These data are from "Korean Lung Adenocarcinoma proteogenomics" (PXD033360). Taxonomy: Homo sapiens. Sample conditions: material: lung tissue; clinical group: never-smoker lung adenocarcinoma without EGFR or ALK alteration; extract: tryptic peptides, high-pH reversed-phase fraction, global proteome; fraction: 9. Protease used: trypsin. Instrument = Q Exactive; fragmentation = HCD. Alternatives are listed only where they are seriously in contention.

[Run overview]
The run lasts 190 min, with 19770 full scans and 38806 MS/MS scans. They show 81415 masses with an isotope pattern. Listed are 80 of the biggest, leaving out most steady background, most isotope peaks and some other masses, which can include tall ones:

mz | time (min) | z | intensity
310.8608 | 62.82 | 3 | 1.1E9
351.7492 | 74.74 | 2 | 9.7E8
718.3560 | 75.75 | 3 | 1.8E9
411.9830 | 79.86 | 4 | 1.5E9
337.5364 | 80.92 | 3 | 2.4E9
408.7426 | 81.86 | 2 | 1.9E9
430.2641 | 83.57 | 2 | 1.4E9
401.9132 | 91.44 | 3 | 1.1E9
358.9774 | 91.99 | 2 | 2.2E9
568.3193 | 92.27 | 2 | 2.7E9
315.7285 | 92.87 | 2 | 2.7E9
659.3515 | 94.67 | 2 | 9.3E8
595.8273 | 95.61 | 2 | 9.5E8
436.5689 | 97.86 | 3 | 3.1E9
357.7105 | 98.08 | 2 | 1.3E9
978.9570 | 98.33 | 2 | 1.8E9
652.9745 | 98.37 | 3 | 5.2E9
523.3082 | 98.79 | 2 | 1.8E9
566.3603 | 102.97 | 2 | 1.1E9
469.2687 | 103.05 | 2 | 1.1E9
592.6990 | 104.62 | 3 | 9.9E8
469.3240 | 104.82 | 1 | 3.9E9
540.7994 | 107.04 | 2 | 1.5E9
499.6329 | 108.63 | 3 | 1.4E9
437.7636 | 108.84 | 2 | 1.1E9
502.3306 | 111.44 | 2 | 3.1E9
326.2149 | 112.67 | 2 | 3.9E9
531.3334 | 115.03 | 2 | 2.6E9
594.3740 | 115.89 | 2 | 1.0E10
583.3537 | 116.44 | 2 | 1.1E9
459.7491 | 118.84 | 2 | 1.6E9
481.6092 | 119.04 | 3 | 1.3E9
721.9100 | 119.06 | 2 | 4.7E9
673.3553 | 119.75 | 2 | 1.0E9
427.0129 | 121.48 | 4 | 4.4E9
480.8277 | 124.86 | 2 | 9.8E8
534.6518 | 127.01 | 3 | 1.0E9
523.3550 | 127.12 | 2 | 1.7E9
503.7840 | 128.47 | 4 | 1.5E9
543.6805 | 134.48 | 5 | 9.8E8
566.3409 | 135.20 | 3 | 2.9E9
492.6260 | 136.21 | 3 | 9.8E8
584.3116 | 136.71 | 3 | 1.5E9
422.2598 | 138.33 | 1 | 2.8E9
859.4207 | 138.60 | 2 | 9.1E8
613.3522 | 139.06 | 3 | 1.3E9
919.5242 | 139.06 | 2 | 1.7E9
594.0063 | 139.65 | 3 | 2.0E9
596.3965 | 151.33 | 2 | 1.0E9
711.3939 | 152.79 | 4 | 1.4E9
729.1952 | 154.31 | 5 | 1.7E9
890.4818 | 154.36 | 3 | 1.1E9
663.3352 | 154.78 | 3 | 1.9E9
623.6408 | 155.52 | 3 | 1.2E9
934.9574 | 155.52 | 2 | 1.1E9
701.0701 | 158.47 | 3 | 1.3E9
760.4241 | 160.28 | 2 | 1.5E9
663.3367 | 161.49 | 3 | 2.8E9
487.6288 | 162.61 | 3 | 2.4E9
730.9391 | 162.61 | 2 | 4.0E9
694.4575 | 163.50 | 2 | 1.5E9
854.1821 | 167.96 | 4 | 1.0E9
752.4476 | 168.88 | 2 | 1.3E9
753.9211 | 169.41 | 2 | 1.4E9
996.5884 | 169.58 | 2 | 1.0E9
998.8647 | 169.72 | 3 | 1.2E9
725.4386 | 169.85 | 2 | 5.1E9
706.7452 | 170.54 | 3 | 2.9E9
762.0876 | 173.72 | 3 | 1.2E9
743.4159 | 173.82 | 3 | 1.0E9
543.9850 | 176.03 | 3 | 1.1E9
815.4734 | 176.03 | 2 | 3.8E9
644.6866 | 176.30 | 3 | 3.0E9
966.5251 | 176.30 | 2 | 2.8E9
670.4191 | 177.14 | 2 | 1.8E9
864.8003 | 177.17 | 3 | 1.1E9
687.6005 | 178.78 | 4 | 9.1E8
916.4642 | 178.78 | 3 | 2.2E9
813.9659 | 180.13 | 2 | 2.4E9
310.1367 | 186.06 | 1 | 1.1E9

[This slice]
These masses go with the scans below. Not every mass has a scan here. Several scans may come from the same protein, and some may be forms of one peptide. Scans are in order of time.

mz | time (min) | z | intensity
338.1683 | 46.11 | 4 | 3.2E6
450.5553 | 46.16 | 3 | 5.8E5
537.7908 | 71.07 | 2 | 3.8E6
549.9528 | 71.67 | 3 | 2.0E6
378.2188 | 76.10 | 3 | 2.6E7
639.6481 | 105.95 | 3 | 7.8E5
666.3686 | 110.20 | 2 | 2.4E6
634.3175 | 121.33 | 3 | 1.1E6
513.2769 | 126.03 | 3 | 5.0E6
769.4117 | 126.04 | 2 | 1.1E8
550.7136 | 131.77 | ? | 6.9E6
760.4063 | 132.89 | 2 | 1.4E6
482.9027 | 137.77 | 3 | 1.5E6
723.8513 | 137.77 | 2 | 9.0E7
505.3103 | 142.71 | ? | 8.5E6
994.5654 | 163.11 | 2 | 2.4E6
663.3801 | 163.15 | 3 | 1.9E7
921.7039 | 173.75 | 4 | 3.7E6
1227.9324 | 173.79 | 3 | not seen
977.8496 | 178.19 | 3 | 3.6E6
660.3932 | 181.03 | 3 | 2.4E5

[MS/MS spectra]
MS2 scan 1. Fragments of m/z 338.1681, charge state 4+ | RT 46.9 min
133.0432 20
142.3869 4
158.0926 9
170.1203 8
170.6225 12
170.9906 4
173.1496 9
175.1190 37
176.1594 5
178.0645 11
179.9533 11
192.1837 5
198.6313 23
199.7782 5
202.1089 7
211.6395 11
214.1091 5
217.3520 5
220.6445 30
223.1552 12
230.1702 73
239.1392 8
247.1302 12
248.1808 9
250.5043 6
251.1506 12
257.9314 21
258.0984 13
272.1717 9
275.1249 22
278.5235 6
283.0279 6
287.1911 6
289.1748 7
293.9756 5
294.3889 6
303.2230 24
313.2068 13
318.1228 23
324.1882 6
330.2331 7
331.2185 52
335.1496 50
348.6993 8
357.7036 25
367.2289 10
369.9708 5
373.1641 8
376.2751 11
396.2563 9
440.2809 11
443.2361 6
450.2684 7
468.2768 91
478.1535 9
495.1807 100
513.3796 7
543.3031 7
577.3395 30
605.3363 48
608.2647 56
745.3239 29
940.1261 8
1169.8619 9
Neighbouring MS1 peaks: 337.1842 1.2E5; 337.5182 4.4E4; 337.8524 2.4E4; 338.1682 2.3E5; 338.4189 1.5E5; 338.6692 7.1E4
What each peak is: y1 175.1190, y2 335.1496, y3 495.1807, y4 608.2647, y5 745.3239, y5^2 373.1641, b1 331.2185, b2 468.2768, b3 605.3363, y1-17 158.0926, y2-17 318.1228, y3-17 478.1535, b2-18 450.2684, a1 303.2230, a2 440.2809, a3 577.3395, int HL-28 223.1552, int HH-28 247.1302, int HL 251.1506, int HH 275.1249, imm C(cam) 133.0432, intact tag 230.1702
Possible identities:
  [TMT6plex]-THHHLC[Carbamidomethyl]C[Carbamidomethyl]R	0.99
From: Extracellular matrix protein 1 (ECM1, Q16610)

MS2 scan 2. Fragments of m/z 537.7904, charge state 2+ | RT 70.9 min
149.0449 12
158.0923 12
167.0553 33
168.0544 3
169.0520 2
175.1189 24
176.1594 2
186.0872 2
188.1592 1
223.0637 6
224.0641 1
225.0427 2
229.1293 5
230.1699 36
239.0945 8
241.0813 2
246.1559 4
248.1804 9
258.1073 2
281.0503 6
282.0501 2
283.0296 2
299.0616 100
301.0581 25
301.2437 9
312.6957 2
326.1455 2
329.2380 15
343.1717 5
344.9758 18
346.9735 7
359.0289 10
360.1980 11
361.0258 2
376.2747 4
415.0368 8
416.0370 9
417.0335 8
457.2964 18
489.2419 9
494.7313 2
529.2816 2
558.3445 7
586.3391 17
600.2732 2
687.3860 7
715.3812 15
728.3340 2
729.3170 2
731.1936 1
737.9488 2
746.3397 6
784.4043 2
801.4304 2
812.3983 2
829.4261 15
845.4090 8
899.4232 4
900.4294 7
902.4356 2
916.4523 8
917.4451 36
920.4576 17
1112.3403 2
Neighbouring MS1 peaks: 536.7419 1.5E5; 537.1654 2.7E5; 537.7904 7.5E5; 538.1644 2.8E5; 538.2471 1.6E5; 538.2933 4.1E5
What each peak is: y1 175.1189, y2 246.1559, y3 360.1980, y4 489.2419, y6 746.3397, b1 329.2380, b2 457.2964, b3 586.3391, b4 715.3812, b5 829.4261, y1-17 158.0923, y2-17 229.1293, y3-17 343.1717, y5-18 600.2732, y6-18 728.3340, y6-17 729.3170, b5-17 812.3983, a1 301.2437, a3 558.3445, a4 687.3860, a5 801.4304, precursor-17^2 529.2816, intact tag 230.1699
Possible identities:
  [TMT6plex]-VQEENAR	0.99
From: Transport and Golgi organization protein 1 homolog (MIA3, Q5JRA6)

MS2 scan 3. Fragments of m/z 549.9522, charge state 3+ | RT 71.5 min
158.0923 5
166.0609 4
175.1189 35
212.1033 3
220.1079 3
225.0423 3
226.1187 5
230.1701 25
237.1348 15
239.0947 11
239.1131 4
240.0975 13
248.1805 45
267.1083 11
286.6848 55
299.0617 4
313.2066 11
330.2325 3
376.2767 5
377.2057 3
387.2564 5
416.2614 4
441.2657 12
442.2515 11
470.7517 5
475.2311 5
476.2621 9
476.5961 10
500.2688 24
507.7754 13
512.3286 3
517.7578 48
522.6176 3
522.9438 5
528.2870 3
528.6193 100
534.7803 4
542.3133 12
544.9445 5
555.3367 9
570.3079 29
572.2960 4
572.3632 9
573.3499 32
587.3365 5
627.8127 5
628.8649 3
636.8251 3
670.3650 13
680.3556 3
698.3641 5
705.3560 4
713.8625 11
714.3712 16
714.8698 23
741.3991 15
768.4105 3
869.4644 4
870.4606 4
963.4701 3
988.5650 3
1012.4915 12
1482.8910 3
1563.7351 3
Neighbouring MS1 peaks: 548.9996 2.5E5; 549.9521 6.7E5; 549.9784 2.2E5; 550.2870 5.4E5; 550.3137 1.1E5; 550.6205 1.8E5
What each peak is: y1 175.1189, y4 572.3632, y4^2 286.6848, y8^2 507.7754, y9^2 572.2960, b1 377.2057, y1-17 158.0923, y2-18 313.2066, y3-18 441.2657, y3-17 442.2515, y4-17 555.3367, y5-17 670.3650, y6-17 741.3991, y7-17 869.4644, y10-17^2 627.8127, b3-64 570.3079, b4-64 698.3641, b7-64 1012.4915, precursor-64^3 528.6193, intact tag 230.1701, y7-17 13C 870.4606
Possible identities:
  [TMT6plex]-M[Oxidation]QEQQADLQRR	0.99
From: Dynactin subunit 1 (DCTN1, Q14203)

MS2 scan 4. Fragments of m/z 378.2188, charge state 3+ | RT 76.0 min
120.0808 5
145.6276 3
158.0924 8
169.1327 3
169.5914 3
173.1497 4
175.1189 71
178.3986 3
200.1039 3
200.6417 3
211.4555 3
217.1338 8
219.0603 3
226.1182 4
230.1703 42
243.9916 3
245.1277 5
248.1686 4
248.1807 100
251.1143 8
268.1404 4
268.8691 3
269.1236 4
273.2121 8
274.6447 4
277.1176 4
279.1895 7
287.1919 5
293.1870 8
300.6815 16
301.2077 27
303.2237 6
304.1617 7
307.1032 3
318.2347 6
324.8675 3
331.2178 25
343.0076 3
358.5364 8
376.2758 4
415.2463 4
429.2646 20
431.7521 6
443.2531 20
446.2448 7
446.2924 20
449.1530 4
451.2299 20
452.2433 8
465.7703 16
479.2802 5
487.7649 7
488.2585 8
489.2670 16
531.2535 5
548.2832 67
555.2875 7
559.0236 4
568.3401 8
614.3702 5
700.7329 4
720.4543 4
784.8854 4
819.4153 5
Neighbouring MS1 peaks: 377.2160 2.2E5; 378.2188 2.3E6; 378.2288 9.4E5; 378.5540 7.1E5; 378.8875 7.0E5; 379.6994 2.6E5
What each peak is: y1 175.1189, y2 304.1617, y3 451.2299, y3^2 226.1182, y4 548.2832, y4^2 274.6447, b1 301.2077, b2 429.2646, b3^2 293.1870, b5^2 415.2463, y1-17 158.0924, y4-17 531.2535, b3-17 568.3401, a1 273.2121, imm F 120.0808, intact tag 230.1703
Possible identities:
  [TMT6plex]-AQRPFER	0.99
From: Transport and Golgi organization protein 1 homolog (MIA3, Q5JRA6)

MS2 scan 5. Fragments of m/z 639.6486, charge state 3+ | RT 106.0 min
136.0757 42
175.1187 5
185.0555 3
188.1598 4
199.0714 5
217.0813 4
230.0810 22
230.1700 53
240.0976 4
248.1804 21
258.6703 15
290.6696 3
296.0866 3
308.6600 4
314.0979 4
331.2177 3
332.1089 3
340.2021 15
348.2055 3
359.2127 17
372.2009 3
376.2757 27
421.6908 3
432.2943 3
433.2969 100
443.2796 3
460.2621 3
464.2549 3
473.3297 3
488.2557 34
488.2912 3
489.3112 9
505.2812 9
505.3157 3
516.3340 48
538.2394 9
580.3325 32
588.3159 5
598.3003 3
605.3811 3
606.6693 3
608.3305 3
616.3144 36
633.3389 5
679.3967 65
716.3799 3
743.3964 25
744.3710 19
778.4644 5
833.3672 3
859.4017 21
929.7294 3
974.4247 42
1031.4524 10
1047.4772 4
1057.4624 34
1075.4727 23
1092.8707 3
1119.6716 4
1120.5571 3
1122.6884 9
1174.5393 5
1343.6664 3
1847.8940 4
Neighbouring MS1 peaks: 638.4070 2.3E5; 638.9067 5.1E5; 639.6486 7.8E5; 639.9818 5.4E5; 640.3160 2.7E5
What each peak is: y1 376.2757, y2 433.2969, y3 580.3325, y3^2 290.6696, y4 743.3964, y4^2 372.2009, b1 359.2127, b2 488.2557, b3 616.3144, b4 744.3710, b5 859.4017, b6 974.4247, b7 1075.4727, b8 1174.5393, y3-64 516.3340, y3-64^2 258.6703, y4-64 679.3967, y4-64^2 340.2021, y5-64 778.4644, b3-18 598.3003, b7-18 1057.4624, a1 331.2177, a2 460.2621, a3 588.3159, a4 716.3799, a7 1047.4772, int DT-18 199.0714, int DT 217.0813, int DDT-18 314.0979, int DDT 332.1089, imm Y 136.0757, intact tag 230.1700
Possible identities:
  [TMT6plex]-EEQQDDTVYM[Oxidation]GK[TMT6plex]	0.99
From: Dynactin subunit 1 (DCTN1, Q14203)

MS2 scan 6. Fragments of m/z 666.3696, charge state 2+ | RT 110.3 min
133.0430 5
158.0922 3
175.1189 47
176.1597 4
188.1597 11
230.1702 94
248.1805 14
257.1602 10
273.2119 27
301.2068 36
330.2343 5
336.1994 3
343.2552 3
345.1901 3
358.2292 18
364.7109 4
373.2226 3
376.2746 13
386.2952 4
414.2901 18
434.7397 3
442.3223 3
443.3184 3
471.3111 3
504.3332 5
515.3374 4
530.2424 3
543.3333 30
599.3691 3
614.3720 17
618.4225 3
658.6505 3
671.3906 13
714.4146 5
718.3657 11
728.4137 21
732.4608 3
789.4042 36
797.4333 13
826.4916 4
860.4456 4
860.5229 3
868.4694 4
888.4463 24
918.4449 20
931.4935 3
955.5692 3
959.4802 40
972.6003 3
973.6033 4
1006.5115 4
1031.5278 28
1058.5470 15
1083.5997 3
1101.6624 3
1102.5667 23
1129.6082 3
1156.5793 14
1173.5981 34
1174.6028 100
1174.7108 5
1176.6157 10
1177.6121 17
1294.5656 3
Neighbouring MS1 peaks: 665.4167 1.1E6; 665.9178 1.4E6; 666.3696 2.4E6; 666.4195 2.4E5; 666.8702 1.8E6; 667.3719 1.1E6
What each peak is: y1 175.1189, y7 718.3657, y8 789.4042, y9 918.4449, y10 1031.5278, b1 301.2068, b2 414.2901, b3 543.3333, b4 614.3720, b5 671.3906, b6 728.4137, b7 888.4463, b8 959.4802, b9 1058.5470, y1-17 158.0922, y2-17 257.1602, a1 273.2119, a2 386.2952, a3 515.3374, a7 860.4456, imm C(cam) 133.0430, intact tag 230.1702
Possible identities:
  [TMT6plex]-ALEAGGC[Carbamidomethyl]AVVR	0.99
From: Serine/threonine-protein kinase/endoribonuclease IRE2 (ERN2, Q76MJ5)

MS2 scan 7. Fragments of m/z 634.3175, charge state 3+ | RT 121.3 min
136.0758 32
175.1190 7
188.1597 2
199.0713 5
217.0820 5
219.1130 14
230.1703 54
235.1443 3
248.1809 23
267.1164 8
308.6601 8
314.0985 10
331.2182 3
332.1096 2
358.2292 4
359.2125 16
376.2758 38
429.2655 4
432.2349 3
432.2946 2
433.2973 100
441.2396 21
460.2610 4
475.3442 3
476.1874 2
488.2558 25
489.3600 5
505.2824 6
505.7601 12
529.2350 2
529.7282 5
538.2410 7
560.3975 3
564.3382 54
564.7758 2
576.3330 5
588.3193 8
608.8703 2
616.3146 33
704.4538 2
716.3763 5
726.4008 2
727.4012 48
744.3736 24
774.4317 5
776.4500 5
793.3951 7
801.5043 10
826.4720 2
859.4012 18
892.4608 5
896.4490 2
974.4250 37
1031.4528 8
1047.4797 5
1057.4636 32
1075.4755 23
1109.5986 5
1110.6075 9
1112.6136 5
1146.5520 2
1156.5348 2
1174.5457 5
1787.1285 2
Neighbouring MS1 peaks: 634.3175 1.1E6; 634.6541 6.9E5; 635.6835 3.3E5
Against scan 5, the neutral mass is about 15.99 Da lighter. Shared peaks include that scan's b3, b4, b5, b6, b7, b8, y1 and y2. Moved by the same mass: scan 5's y3 to 564.3382, y4 to 727.4012.
What each peak is: y1 376.2758, y2 433.2973, y3 564.3382, y4 727.4012, y5 826.4720, b1 359.2125, b2 488.2558, b3 616.3146, b4 744.3736, b5 859.4012, b6 974.4250, b7 1075.4755, b8 1174.5457, b7-18 1057.4636, b8-18 1156.5348, a1 331.2182, a2 460.2610, a3 588.3193, a4 716.3763, a7 1047.4797, a8 1146.5520, int DT-18 199.0713, int DT 217.0820, int DDT-18 314.0985, int DDT 332.1096, imm Y 136.0758, intact tag 230.1703
Possible identities:
  [TMT6plex]-EEQQDDTVYMGK[TMT6plex]	0.99
From: Dynactin subunit 1 (DCTN1, Q14203)

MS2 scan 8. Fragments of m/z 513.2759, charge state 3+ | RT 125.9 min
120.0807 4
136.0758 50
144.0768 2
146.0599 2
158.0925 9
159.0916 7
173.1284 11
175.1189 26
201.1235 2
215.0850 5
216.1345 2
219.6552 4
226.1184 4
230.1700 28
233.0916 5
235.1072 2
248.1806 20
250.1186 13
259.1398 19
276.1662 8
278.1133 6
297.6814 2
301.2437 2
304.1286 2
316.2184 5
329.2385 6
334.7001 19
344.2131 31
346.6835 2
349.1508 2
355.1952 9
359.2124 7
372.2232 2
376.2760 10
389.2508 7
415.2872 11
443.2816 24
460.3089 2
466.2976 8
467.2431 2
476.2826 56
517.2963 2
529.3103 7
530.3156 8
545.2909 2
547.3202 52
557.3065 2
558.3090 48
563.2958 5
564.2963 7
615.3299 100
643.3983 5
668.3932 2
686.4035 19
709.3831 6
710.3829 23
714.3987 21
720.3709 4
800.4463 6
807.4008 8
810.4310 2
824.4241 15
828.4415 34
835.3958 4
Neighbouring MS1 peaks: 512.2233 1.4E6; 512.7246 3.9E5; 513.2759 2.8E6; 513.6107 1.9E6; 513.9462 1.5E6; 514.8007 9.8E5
What each peak is: y1 175.1189, y2 276.1662, y3 389.2508, y4 476.2826, y5 547.3202, y6 710.3829, y7 824.4241, b1 344.2131, b2 443.2816, b3 558.3090, b4 615.3299, b5 714.3987, b6 828.4415, y1-17 158.0925, y2-17 259.1398, y3-17 372.2232, y5-18 529.3103, y7-17 807.4008, b6-18 810.4310, a1 316.2184, a2 415.2872, a3 530.3156, a5 686.4035, a6 800.4463, int SI-28 173.1284, int SI 201.1235, int YA 235.1072, int NY-28 250.1186, int NY 278.1133, int NYA 349.1508, imm Y 136.0758, intact tag 230.1700
Possible identities:
  [TMT6plex]-NVDGVNYASITR	0.99
From: Cathepsin Z (CTSZ, Q9UBR2)

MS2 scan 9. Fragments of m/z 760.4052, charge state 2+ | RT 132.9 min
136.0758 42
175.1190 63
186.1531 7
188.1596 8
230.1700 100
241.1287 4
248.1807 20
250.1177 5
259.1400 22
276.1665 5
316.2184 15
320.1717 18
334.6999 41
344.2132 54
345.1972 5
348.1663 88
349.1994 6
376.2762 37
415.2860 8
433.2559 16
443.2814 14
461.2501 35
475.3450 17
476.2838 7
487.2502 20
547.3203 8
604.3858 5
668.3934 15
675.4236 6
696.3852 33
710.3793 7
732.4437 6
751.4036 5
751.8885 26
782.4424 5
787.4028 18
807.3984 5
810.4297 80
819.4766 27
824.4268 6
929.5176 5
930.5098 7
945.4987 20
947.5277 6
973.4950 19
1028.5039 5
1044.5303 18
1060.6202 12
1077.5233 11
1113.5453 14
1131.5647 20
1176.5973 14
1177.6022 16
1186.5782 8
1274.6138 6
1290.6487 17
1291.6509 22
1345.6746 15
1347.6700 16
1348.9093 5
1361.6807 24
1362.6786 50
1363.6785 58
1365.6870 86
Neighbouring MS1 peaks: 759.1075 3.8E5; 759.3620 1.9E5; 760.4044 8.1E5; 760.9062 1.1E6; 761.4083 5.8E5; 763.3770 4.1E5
Against scan 8, the neutral mass is about 18.01 Da lighter. Shared peaks include that scan's b1, b2, y1, y2, y4, y5, y6 and y7. Moved by the same mass: that scan's b5 to 696.3852, b6 to 810.4297.
What each peak is: y1 175.1190, y2 276.1665, y4 476.2838, y5 547.3203, y6 710.3793, y7 824.4268, y10 1077.5233, y11 1176.5973, b1 344.2132, b2 443.2814, b5 696.3852, b6 810.4297, b7 973.4950, b8 1044.5303, b9 1131.5647, y2-17 259.1400, y7-17 807.3984, b9-18 1113.5453, a1 316.2184, a2 415.2860, a5 668.3934, a7 945.4987, precursor-18^2 751.4036, precursor-17^2 751.8885, imm Y 136.0758, intact tag 230.1700, y11 13C 1177.6022
Possible identities:
  [TMT6plex]-NVD[Dehydrated]GVNYASITR	0.85
From: Cathepsin Z (CTSZ, Q9UBR2)

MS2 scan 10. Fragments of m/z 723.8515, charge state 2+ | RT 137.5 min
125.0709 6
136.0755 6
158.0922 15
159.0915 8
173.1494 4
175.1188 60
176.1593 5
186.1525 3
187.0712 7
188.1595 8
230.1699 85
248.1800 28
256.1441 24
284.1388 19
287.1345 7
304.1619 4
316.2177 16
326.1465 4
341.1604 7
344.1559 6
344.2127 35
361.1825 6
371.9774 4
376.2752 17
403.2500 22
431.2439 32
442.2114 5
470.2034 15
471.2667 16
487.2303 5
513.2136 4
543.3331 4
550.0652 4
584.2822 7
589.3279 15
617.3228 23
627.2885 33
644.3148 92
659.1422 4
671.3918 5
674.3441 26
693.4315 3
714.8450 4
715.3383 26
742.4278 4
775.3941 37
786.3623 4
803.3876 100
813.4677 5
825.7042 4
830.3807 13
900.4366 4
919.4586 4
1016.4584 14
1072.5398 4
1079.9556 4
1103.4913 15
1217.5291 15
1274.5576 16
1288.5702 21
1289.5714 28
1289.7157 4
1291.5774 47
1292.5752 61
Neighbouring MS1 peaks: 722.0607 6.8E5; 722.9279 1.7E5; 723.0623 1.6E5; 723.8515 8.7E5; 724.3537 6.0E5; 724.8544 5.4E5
What each peak is: y1 175.1188, y2 304.1619, y3 361.1825, y5 644.3148, y7 830.3807, y8 1016.4584, y9 1103.4913, b1 344.2127, b2 431.2439, b3 617.3228, b4 674.3441, b5 803.3876, b6 900.4366, y1-17 158.0922, y2-17 287.1345, y3-17 344.1559, y5-17 627.2885, b5-17 786.3623, a1 316.2177, a2 403.2500, a3 589.3279, a5 775.3941, precursor-18^2 714.8450, precursor-17^2 715.3383, int GE 187.0712, int PW-28 256.1441, int PW 284.1388, int PWG 341.1604, int WGEP 470.2034, imm W 159.0915, intact tag 230.1699
Possible identities:
  [TMT6plex]-NSWGEPWGER	0.99
From: Cathepsin Z (CTSZ, Q9UBR2)

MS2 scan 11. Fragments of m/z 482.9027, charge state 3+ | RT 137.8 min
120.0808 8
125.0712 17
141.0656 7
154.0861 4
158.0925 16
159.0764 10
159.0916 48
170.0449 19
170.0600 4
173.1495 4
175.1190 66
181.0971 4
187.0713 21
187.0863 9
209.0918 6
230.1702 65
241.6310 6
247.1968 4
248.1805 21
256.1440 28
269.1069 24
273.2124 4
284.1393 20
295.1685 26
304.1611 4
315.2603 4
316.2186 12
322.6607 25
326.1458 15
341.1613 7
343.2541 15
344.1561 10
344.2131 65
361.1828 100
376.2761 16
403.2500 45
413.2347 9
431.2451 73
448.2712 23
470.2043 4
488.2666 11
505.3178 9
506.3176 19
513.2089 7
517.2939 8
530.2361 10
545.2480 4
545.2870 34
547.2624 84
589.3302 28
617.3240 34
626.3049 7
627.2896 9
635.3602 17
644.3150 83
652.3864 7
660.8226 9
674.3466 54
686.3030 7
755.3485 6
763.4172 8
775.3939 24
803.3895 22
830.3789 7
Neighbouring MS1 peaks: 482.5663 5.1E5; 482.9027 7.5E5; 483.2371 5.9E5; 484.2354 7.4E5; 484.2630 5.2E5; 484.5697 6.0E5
Same neutral mass as scan 10, in a different charge state and at about the same time. Recurring here: scan 10's b3, b4, b5, y1, y2, y3, y5 and y7.
What each peak is: y1 175.1190, y2 304.1611, y3 361.1828, y3^2 181.0971, y4 547.2624, y5 644.3150, y5^2 322.6607, y7 830.3789, b1 344.2131, b2 431.2451, b3 617.3240, b4 674.3466, b5 803.3895, y1-17 158.0925, y3-17 344.1561, y4-17 530.2361, y5-18 626.3049, y5-17 627.2896, y6-18 755.3485, b2-18 413.2347, a1 316.2186, a2 403.2500, a3 589.3302, a5 775.3939, int GE-28 159.0764, int GE 187.0713, int PW-28 256.1440, int PW 284.1393, int PWG 341.1613, int WGEP 470.2043, imm W 159.0916, intact tag 230.1702
Possible identities:
  [TMT6plex]-NSWGEPWGER	0.99
From: Cathepsin Z (CTSZ, Q9UBR2)

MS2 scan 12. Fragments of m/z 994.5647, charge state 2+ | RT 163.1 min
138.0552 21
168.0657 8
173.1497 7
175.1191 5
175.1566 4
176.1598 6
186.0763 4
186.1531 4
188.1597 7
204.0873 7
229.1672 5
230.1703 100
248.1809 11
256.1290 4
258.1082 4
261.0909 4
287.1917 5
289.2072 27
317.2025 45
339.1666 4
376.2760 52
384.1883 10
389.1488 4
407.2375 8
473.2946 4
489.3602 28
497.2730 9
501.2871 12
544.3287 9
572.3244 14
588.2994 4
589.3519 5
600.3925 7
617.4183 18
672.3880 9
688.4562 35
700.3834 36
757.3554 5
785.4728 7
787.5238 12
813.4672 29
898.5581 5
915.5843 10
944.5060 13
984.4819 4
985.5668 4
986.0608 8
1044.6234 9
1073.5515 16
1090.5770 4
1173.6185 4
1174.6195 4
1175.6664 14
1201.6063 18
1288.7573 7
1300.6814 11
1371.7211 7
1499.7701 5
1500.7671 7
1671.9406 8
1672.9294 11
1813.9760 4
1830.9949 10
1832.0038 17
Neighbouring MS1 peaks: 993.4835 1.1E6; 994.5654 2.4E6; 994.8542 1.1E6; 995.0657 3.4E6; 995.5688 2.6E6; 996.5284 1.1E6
What each peak is: y1 376.2760, y2 489.3602, y3 617.4183, y4 688.4562, y5 787.5238, y6 915.5843, y7 1044.6234, y8 1175.6664, y9 1288.7573, y13 1671.9406, b1 317.2025, b3 501.2871, b4 572.3244, b5 700.3834, b6 813.4672, b7 944.5060, b8 1073.5515, b9 1201.6063, b10 1300.6814, b11 1371.7211, b12 1499.7701, y3-17 600.3925, y6-17 898.5581, a1 289.2072, a3 473.2946, a4 544.3287, a5 672.3880, a6 785.4728, a9 1173.6185, precursor-18^2 985.5668, precursor-17^2 986.0608, int PSA 256.1290, int EQ 258.1082, int ME 261.0909, int PSAQ 384.1883, int MEQ 389.1488, int PSAQL 497.2730, intact tag 230.1703, a9 13C 1174.6195, b12 13C 1500.7671
Possible identities:
  [TMT6plex]-SPSAQLMEQVAQLK[TMT6plex]	0.99
From: Dynactin subunit 1 (DCTN1, Q14203)

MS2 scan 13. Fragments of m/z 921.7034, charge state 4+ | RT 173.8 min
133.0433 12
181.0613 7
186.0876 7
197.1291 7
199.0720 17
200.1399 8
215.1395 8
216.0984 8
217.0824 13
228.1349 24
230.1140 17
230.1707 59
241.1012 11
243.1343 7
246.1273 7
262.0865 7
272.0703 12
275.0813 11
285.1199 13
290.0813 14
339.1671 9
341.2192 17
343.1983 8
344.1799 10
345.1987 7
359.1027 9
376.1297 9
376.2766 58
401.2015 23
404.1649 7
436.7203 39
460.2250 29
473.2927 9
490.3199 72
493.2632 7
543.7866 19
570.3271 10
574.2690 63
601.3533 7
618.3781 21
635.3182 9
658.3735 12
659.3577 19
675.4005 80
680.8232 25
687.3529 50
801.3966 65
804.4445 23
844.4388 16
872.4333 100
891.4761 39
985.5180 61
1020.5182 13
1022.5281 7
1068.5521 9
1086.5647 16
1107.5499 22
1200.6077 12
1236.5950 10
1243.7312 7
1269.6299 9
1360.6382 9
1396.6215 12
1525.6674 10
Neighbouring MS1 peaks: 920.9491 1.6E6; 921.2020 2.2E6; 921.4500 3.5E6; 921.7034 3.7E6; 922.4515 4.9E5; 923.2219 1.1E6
What each peak is: y1 376.2766, y2 490.3199, y3 618.3781, y4 675.4005, y5 804.4445, y6 891.4761, y7 1020.5182, y8 1107.5499, y9 1236.5950, y10 1396.6215, y11 1525.6674, b1 345.1987, b2 460.2250, b3 574.2690, b4 687.3529, b5 801.3966, b6 872.4333, b7 985.5180, b8 1086.5647, b9 1200.6077, b10 1360.6382, y2-17 473.2927, y3-17 601.3533, y4-17 658.3735, b8-18 1068.5521, a4 659.3577, a6 844.4388, int NA 186.0876, int LT-18 197.1291, int ES-18 199.0720, int NI-28 200.1399, int LT 215.1395, int TN 216.0984, int ES 217.0824, int NI 228.1349, int TQ 230.1140, int LE 243.1343, int EC[Carbamidomethyl]-28 262.0865, int EC[Carbamidomethyl]-18 272.0703, int NC[Carbamidomethyl] 275.0813, int EC[Carbamidomethyl] 290.0813, int LNL 341.2192, int ITQ 343.1983, int TNC[Carbamidomethyl] 376.1297, imm C(cam) 133.0433, intact tag 230.1707
Possible identities:
  [TMT6plex]-DDNINALTNC[Carbamidomethyl]ITQLNLLEC[Carbamidomethyl]ESESEGQNK[TMT6plex] at M+3	0.95
From: Transport and Golgi organization protein 1 homolog (MIA3, Q5JRA6)

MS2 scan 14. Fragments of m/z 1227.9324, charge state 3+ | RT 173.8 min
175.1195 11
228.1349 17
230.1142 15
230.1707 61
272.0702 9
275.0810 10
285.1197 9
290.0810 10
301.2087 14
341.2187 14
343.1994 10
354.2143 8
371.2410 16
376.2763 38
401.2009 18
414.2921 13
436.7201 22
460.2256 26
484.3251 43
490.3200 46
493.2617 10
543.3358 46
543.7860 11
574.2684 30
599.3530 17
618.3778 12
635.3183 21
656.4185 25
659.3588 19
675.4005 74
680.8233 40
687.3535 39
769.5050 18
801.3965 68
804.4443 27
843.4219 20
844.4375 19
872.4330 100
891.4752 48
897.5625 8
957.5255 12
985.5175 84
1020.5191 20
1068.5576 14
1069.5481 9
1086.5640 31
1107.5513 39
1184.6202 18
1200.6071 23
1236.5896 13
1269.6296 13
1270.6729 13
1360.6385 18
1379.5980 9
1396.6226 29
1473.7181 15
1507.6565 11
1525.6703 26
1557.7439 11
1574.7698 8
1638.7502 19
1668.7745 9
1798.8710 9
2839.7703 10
What each peak is: y1 376.2763, y2 490.3200, y3 618.3778, y4 675.4005, y5 804.4443, y6 891.4752, y7 1020.5191, y8 1107.5513, y9 1236.5896, y10 1396.6226, y11 1525.6703, y12 1638.7502, b2 460.2256, b3 574.2684, b4 687.3535, b5 801.3965, b6 872.4330, b7 985.5175, b8 1086.5640, b9 1200.6071, b10 1360.6385, b11 1473.7181, b12 1574.7698, y10-17 1379.5980, y11-18 1507.6565, b8-18 1068.5576, b8-17 1069.5481, b12-17 1557.7439, a4 659.3588, a6 844.4375, a7 957.5255, int NI 228.1349, int TQ 230.1142, int EC[Carbamidomethyl]-18 272.0702, int NC[Carbamidomethyl] 275.0810, int EC[Carbamidomethyl] 290.0810, int LNL 341.2187, int ITQ 343.1994, intact tag 230.1707
Possible identities:
  [TMT6plex]-DDNINALTNC[Carbamidomethyl]ITQLNLLEC[Carbamidomethyl]ESESEGQNK[TMT6plex] at M+1	0.98
From: Transport and Golgi organization protein 1 homolog (MIA3, Q5JRA6)

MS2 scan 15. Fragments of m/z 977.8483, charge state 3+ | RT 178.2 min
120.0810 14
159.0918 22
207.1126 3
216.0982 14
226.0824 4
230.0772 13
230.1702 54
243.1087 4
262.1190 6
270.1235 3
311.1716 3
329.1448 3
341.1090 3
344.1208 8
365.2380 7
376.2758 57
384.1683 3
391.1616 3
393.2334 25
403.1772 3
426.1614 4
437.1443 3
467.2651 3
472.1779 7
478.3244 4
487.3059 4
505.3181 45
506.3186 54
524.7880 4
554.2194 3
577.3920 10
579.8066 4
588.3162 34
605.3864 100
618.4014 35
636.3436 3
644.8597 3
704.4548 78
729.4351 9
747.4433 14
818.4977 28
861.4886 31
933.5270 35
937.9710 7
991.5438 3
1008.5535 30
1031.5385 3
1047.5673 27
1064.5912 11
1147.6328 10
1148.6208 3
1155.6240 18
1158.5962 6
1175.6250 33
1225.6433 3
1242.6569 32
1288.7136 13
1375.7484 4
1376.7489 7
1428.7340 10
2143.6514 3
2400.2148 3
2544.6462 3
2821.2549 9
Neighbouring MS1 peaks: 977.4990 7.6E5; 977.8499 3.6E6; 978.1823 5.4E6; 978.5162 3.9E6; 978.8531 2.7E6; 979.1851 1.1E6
What each peak is: y1 376.2758, y2 505.3181, y3 618.4014, y4 747.4433, y5 861.4886, y6 1008.5535, y7 1155.6240, y8 1242.6569, y9 1428.7340, b1 393.2334, b2 506.3186, b3 605.3864, b4 704.4548, b5 818.4977, b6 933.5270, b7 1047.5673, b8 1175.6250, b9 1288.7136, b10 1375.7484, y2-18 487.3059, y4-18 729.4351, b8-17 1158.5962, a1 365.2380, a2 478.3244, a3 577.3920, a8 1147.6328, int SQ 216.0982, int ND 230.0772, int NQ 243.1087, int FN 262.1190, int VND 329.1448, int NDN 344.1208, int FNE 391.1616, int NDNQ 472.1779, imm F 120.0810, imm W 159.0918, intact tag 230.1702
Possible identities:
  [TMT6plex]-YLVVNDNQISQWSFFNELEK[TMT6plex]	0.99
From: Tubulin-specific chaperone E (TBCE, Q15813)

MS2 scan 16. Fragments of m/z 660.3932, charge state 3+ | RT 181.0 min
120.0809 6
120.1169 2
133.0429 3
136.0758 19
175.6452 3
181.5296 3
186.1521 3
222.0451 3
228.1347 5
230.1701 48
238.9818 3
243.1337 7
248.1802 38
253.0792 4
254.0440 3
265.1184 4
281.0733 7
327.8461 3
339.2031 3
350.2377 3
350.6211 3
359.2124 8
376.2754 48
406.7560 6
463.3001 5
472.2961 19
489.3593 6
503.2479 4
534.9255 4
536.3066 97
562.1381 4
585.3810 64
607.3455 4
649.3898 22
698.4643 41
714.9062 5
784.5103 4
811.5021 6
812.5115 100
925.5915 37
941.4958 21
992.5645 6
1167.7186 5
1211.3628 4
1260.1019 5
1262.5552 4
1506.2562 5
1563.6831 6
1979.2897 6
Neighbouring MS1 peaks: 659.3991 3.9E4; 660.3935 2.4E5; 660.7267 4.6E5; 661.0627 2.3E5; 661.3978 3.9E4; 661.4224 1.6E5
What each peak is: y1 376.2754, y2 536.3066, y3 649.3898, y5 941.4958, b1 359.2124, b2 472.2961, b3 585.3810, b4 698.4643, b5 812.5115, b6 925.5915, b8 1167.7186, a5 784.5103, int LN 228.1347, int IE 243.1337, imm C(cam) 133.0429, imm Y 136.0758, intact tag 230.1701
Possible identities:
  [TMT6plex]-ELLLNLIEYLC[Carbamidomethyl]K[TMT6plex]	0.99
From: Carboxypeptidase D (CPD, O75976)

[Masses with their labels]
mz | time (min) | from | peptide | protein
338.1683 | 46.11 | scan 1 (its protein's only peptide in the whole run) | [TMT6plex]-THHHLC[Carbamidomethyl]C[Carbamidomethyl]R | ECM1 (rests on one peptide)
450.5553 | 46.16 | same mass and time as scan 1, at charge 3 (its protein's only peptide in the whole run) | [TMT6plex]-THHHLC[Carbamidomethyl]C[Carbamidomethyl]R | ECM1 (rests on one peptide)
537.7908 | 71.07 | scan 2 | [TMT6plex]-VQEENAR | MIA3
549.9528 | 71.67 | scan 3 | [TMT6plex]-M[Oxidation]QEQQADLQRR | DCTN1
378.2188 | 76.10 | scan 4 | [TMT6plex]-AQRPFER | MIA3
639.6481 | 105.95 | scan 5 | [TMT6plex]-EEQQDDTVYM[Oxidation]GK[TMT6plex] | DCTN1
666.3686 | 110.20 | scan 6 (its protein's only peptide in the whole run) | [TMT6plex]-ALEAGGC[Carbamidomethyl]AVVR | ERN2 (rests on one peptide)
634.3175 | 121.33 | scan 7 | [TMT6plex]-EEQQDDTVYMGK[TMT6plex] | DCTN1
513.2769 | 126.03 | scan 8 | [TMT6plex]-NVDGVNYASITR | CTSZ
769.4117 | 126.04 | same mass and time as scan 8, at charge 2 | [TMT6plex]-NVDGVNYASITR | CTSZ
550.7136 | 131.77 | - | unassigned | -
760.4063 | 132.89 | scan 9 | [TMT6plex]-NVD[Dehydrated]GVNYASITR | CTSZ
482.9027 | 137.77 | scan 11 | [TMT6plex]-NSWGEPWGER | CTSZ
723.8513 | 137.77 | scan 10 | [TMT6plex]-NSWGEPWGER | CTSZ
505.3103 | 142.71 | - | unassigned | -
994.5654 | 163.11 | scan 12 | [TMT6plex]-SPSAQLMEQVAQLK[TMT6plex] | DCTN1
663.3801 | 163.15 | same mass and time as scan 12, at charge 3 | [TMT6plex]-SPSAQLMEQVAQLK[TMT6plex] | DCTN1
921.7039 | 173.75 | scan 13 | [TMT6plex]-DDNINALTNC[Carbamidomethyl]ITQLNLLEC[Carbamidomethyl]ESESEGQNK[TMT6plex] at M+3 | MIA3
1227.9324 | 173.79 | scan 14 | [TMT6plex]-DDNINALTNC[Carbamidomethyl]ITQLNLLEC[Carbamidomethyl]ESESEGQNK[TMT6plex] at M+1 | MIA3
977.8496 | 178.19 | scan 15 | [TMT6plex]-YLVVNDNQISQWSFFNELEK[TMT6plex] | TBCE
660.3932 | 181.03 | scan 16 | [TMT6plex]-ELLLNLIEYLC[Carbamidomethyl]K[TMT6plex] | CPD

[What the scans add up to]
- Scans 2, 4, 13 and 14: 3 peptides of Transport and Golgi organization protein 1 homolog (MIA3, Q5JRA6). These scans cover residues 821-827, 1349-1355 and 1399-1426 of its 1907 residues.
- Scans 3, 5, 7 and 12: 3 peptides of Dynactin subunit 1 (DCTN1, Q14203). These scans cover residues 265-275, 1180-1193 and 1236-1247 of its 1278 residues.
- Scans 8, 9, 10 and 11: 2 peptides of Cathepsin Z (CTSZ, Q9UBR2). These scans cover residues 70-81 and 261-270 of its 303 residues.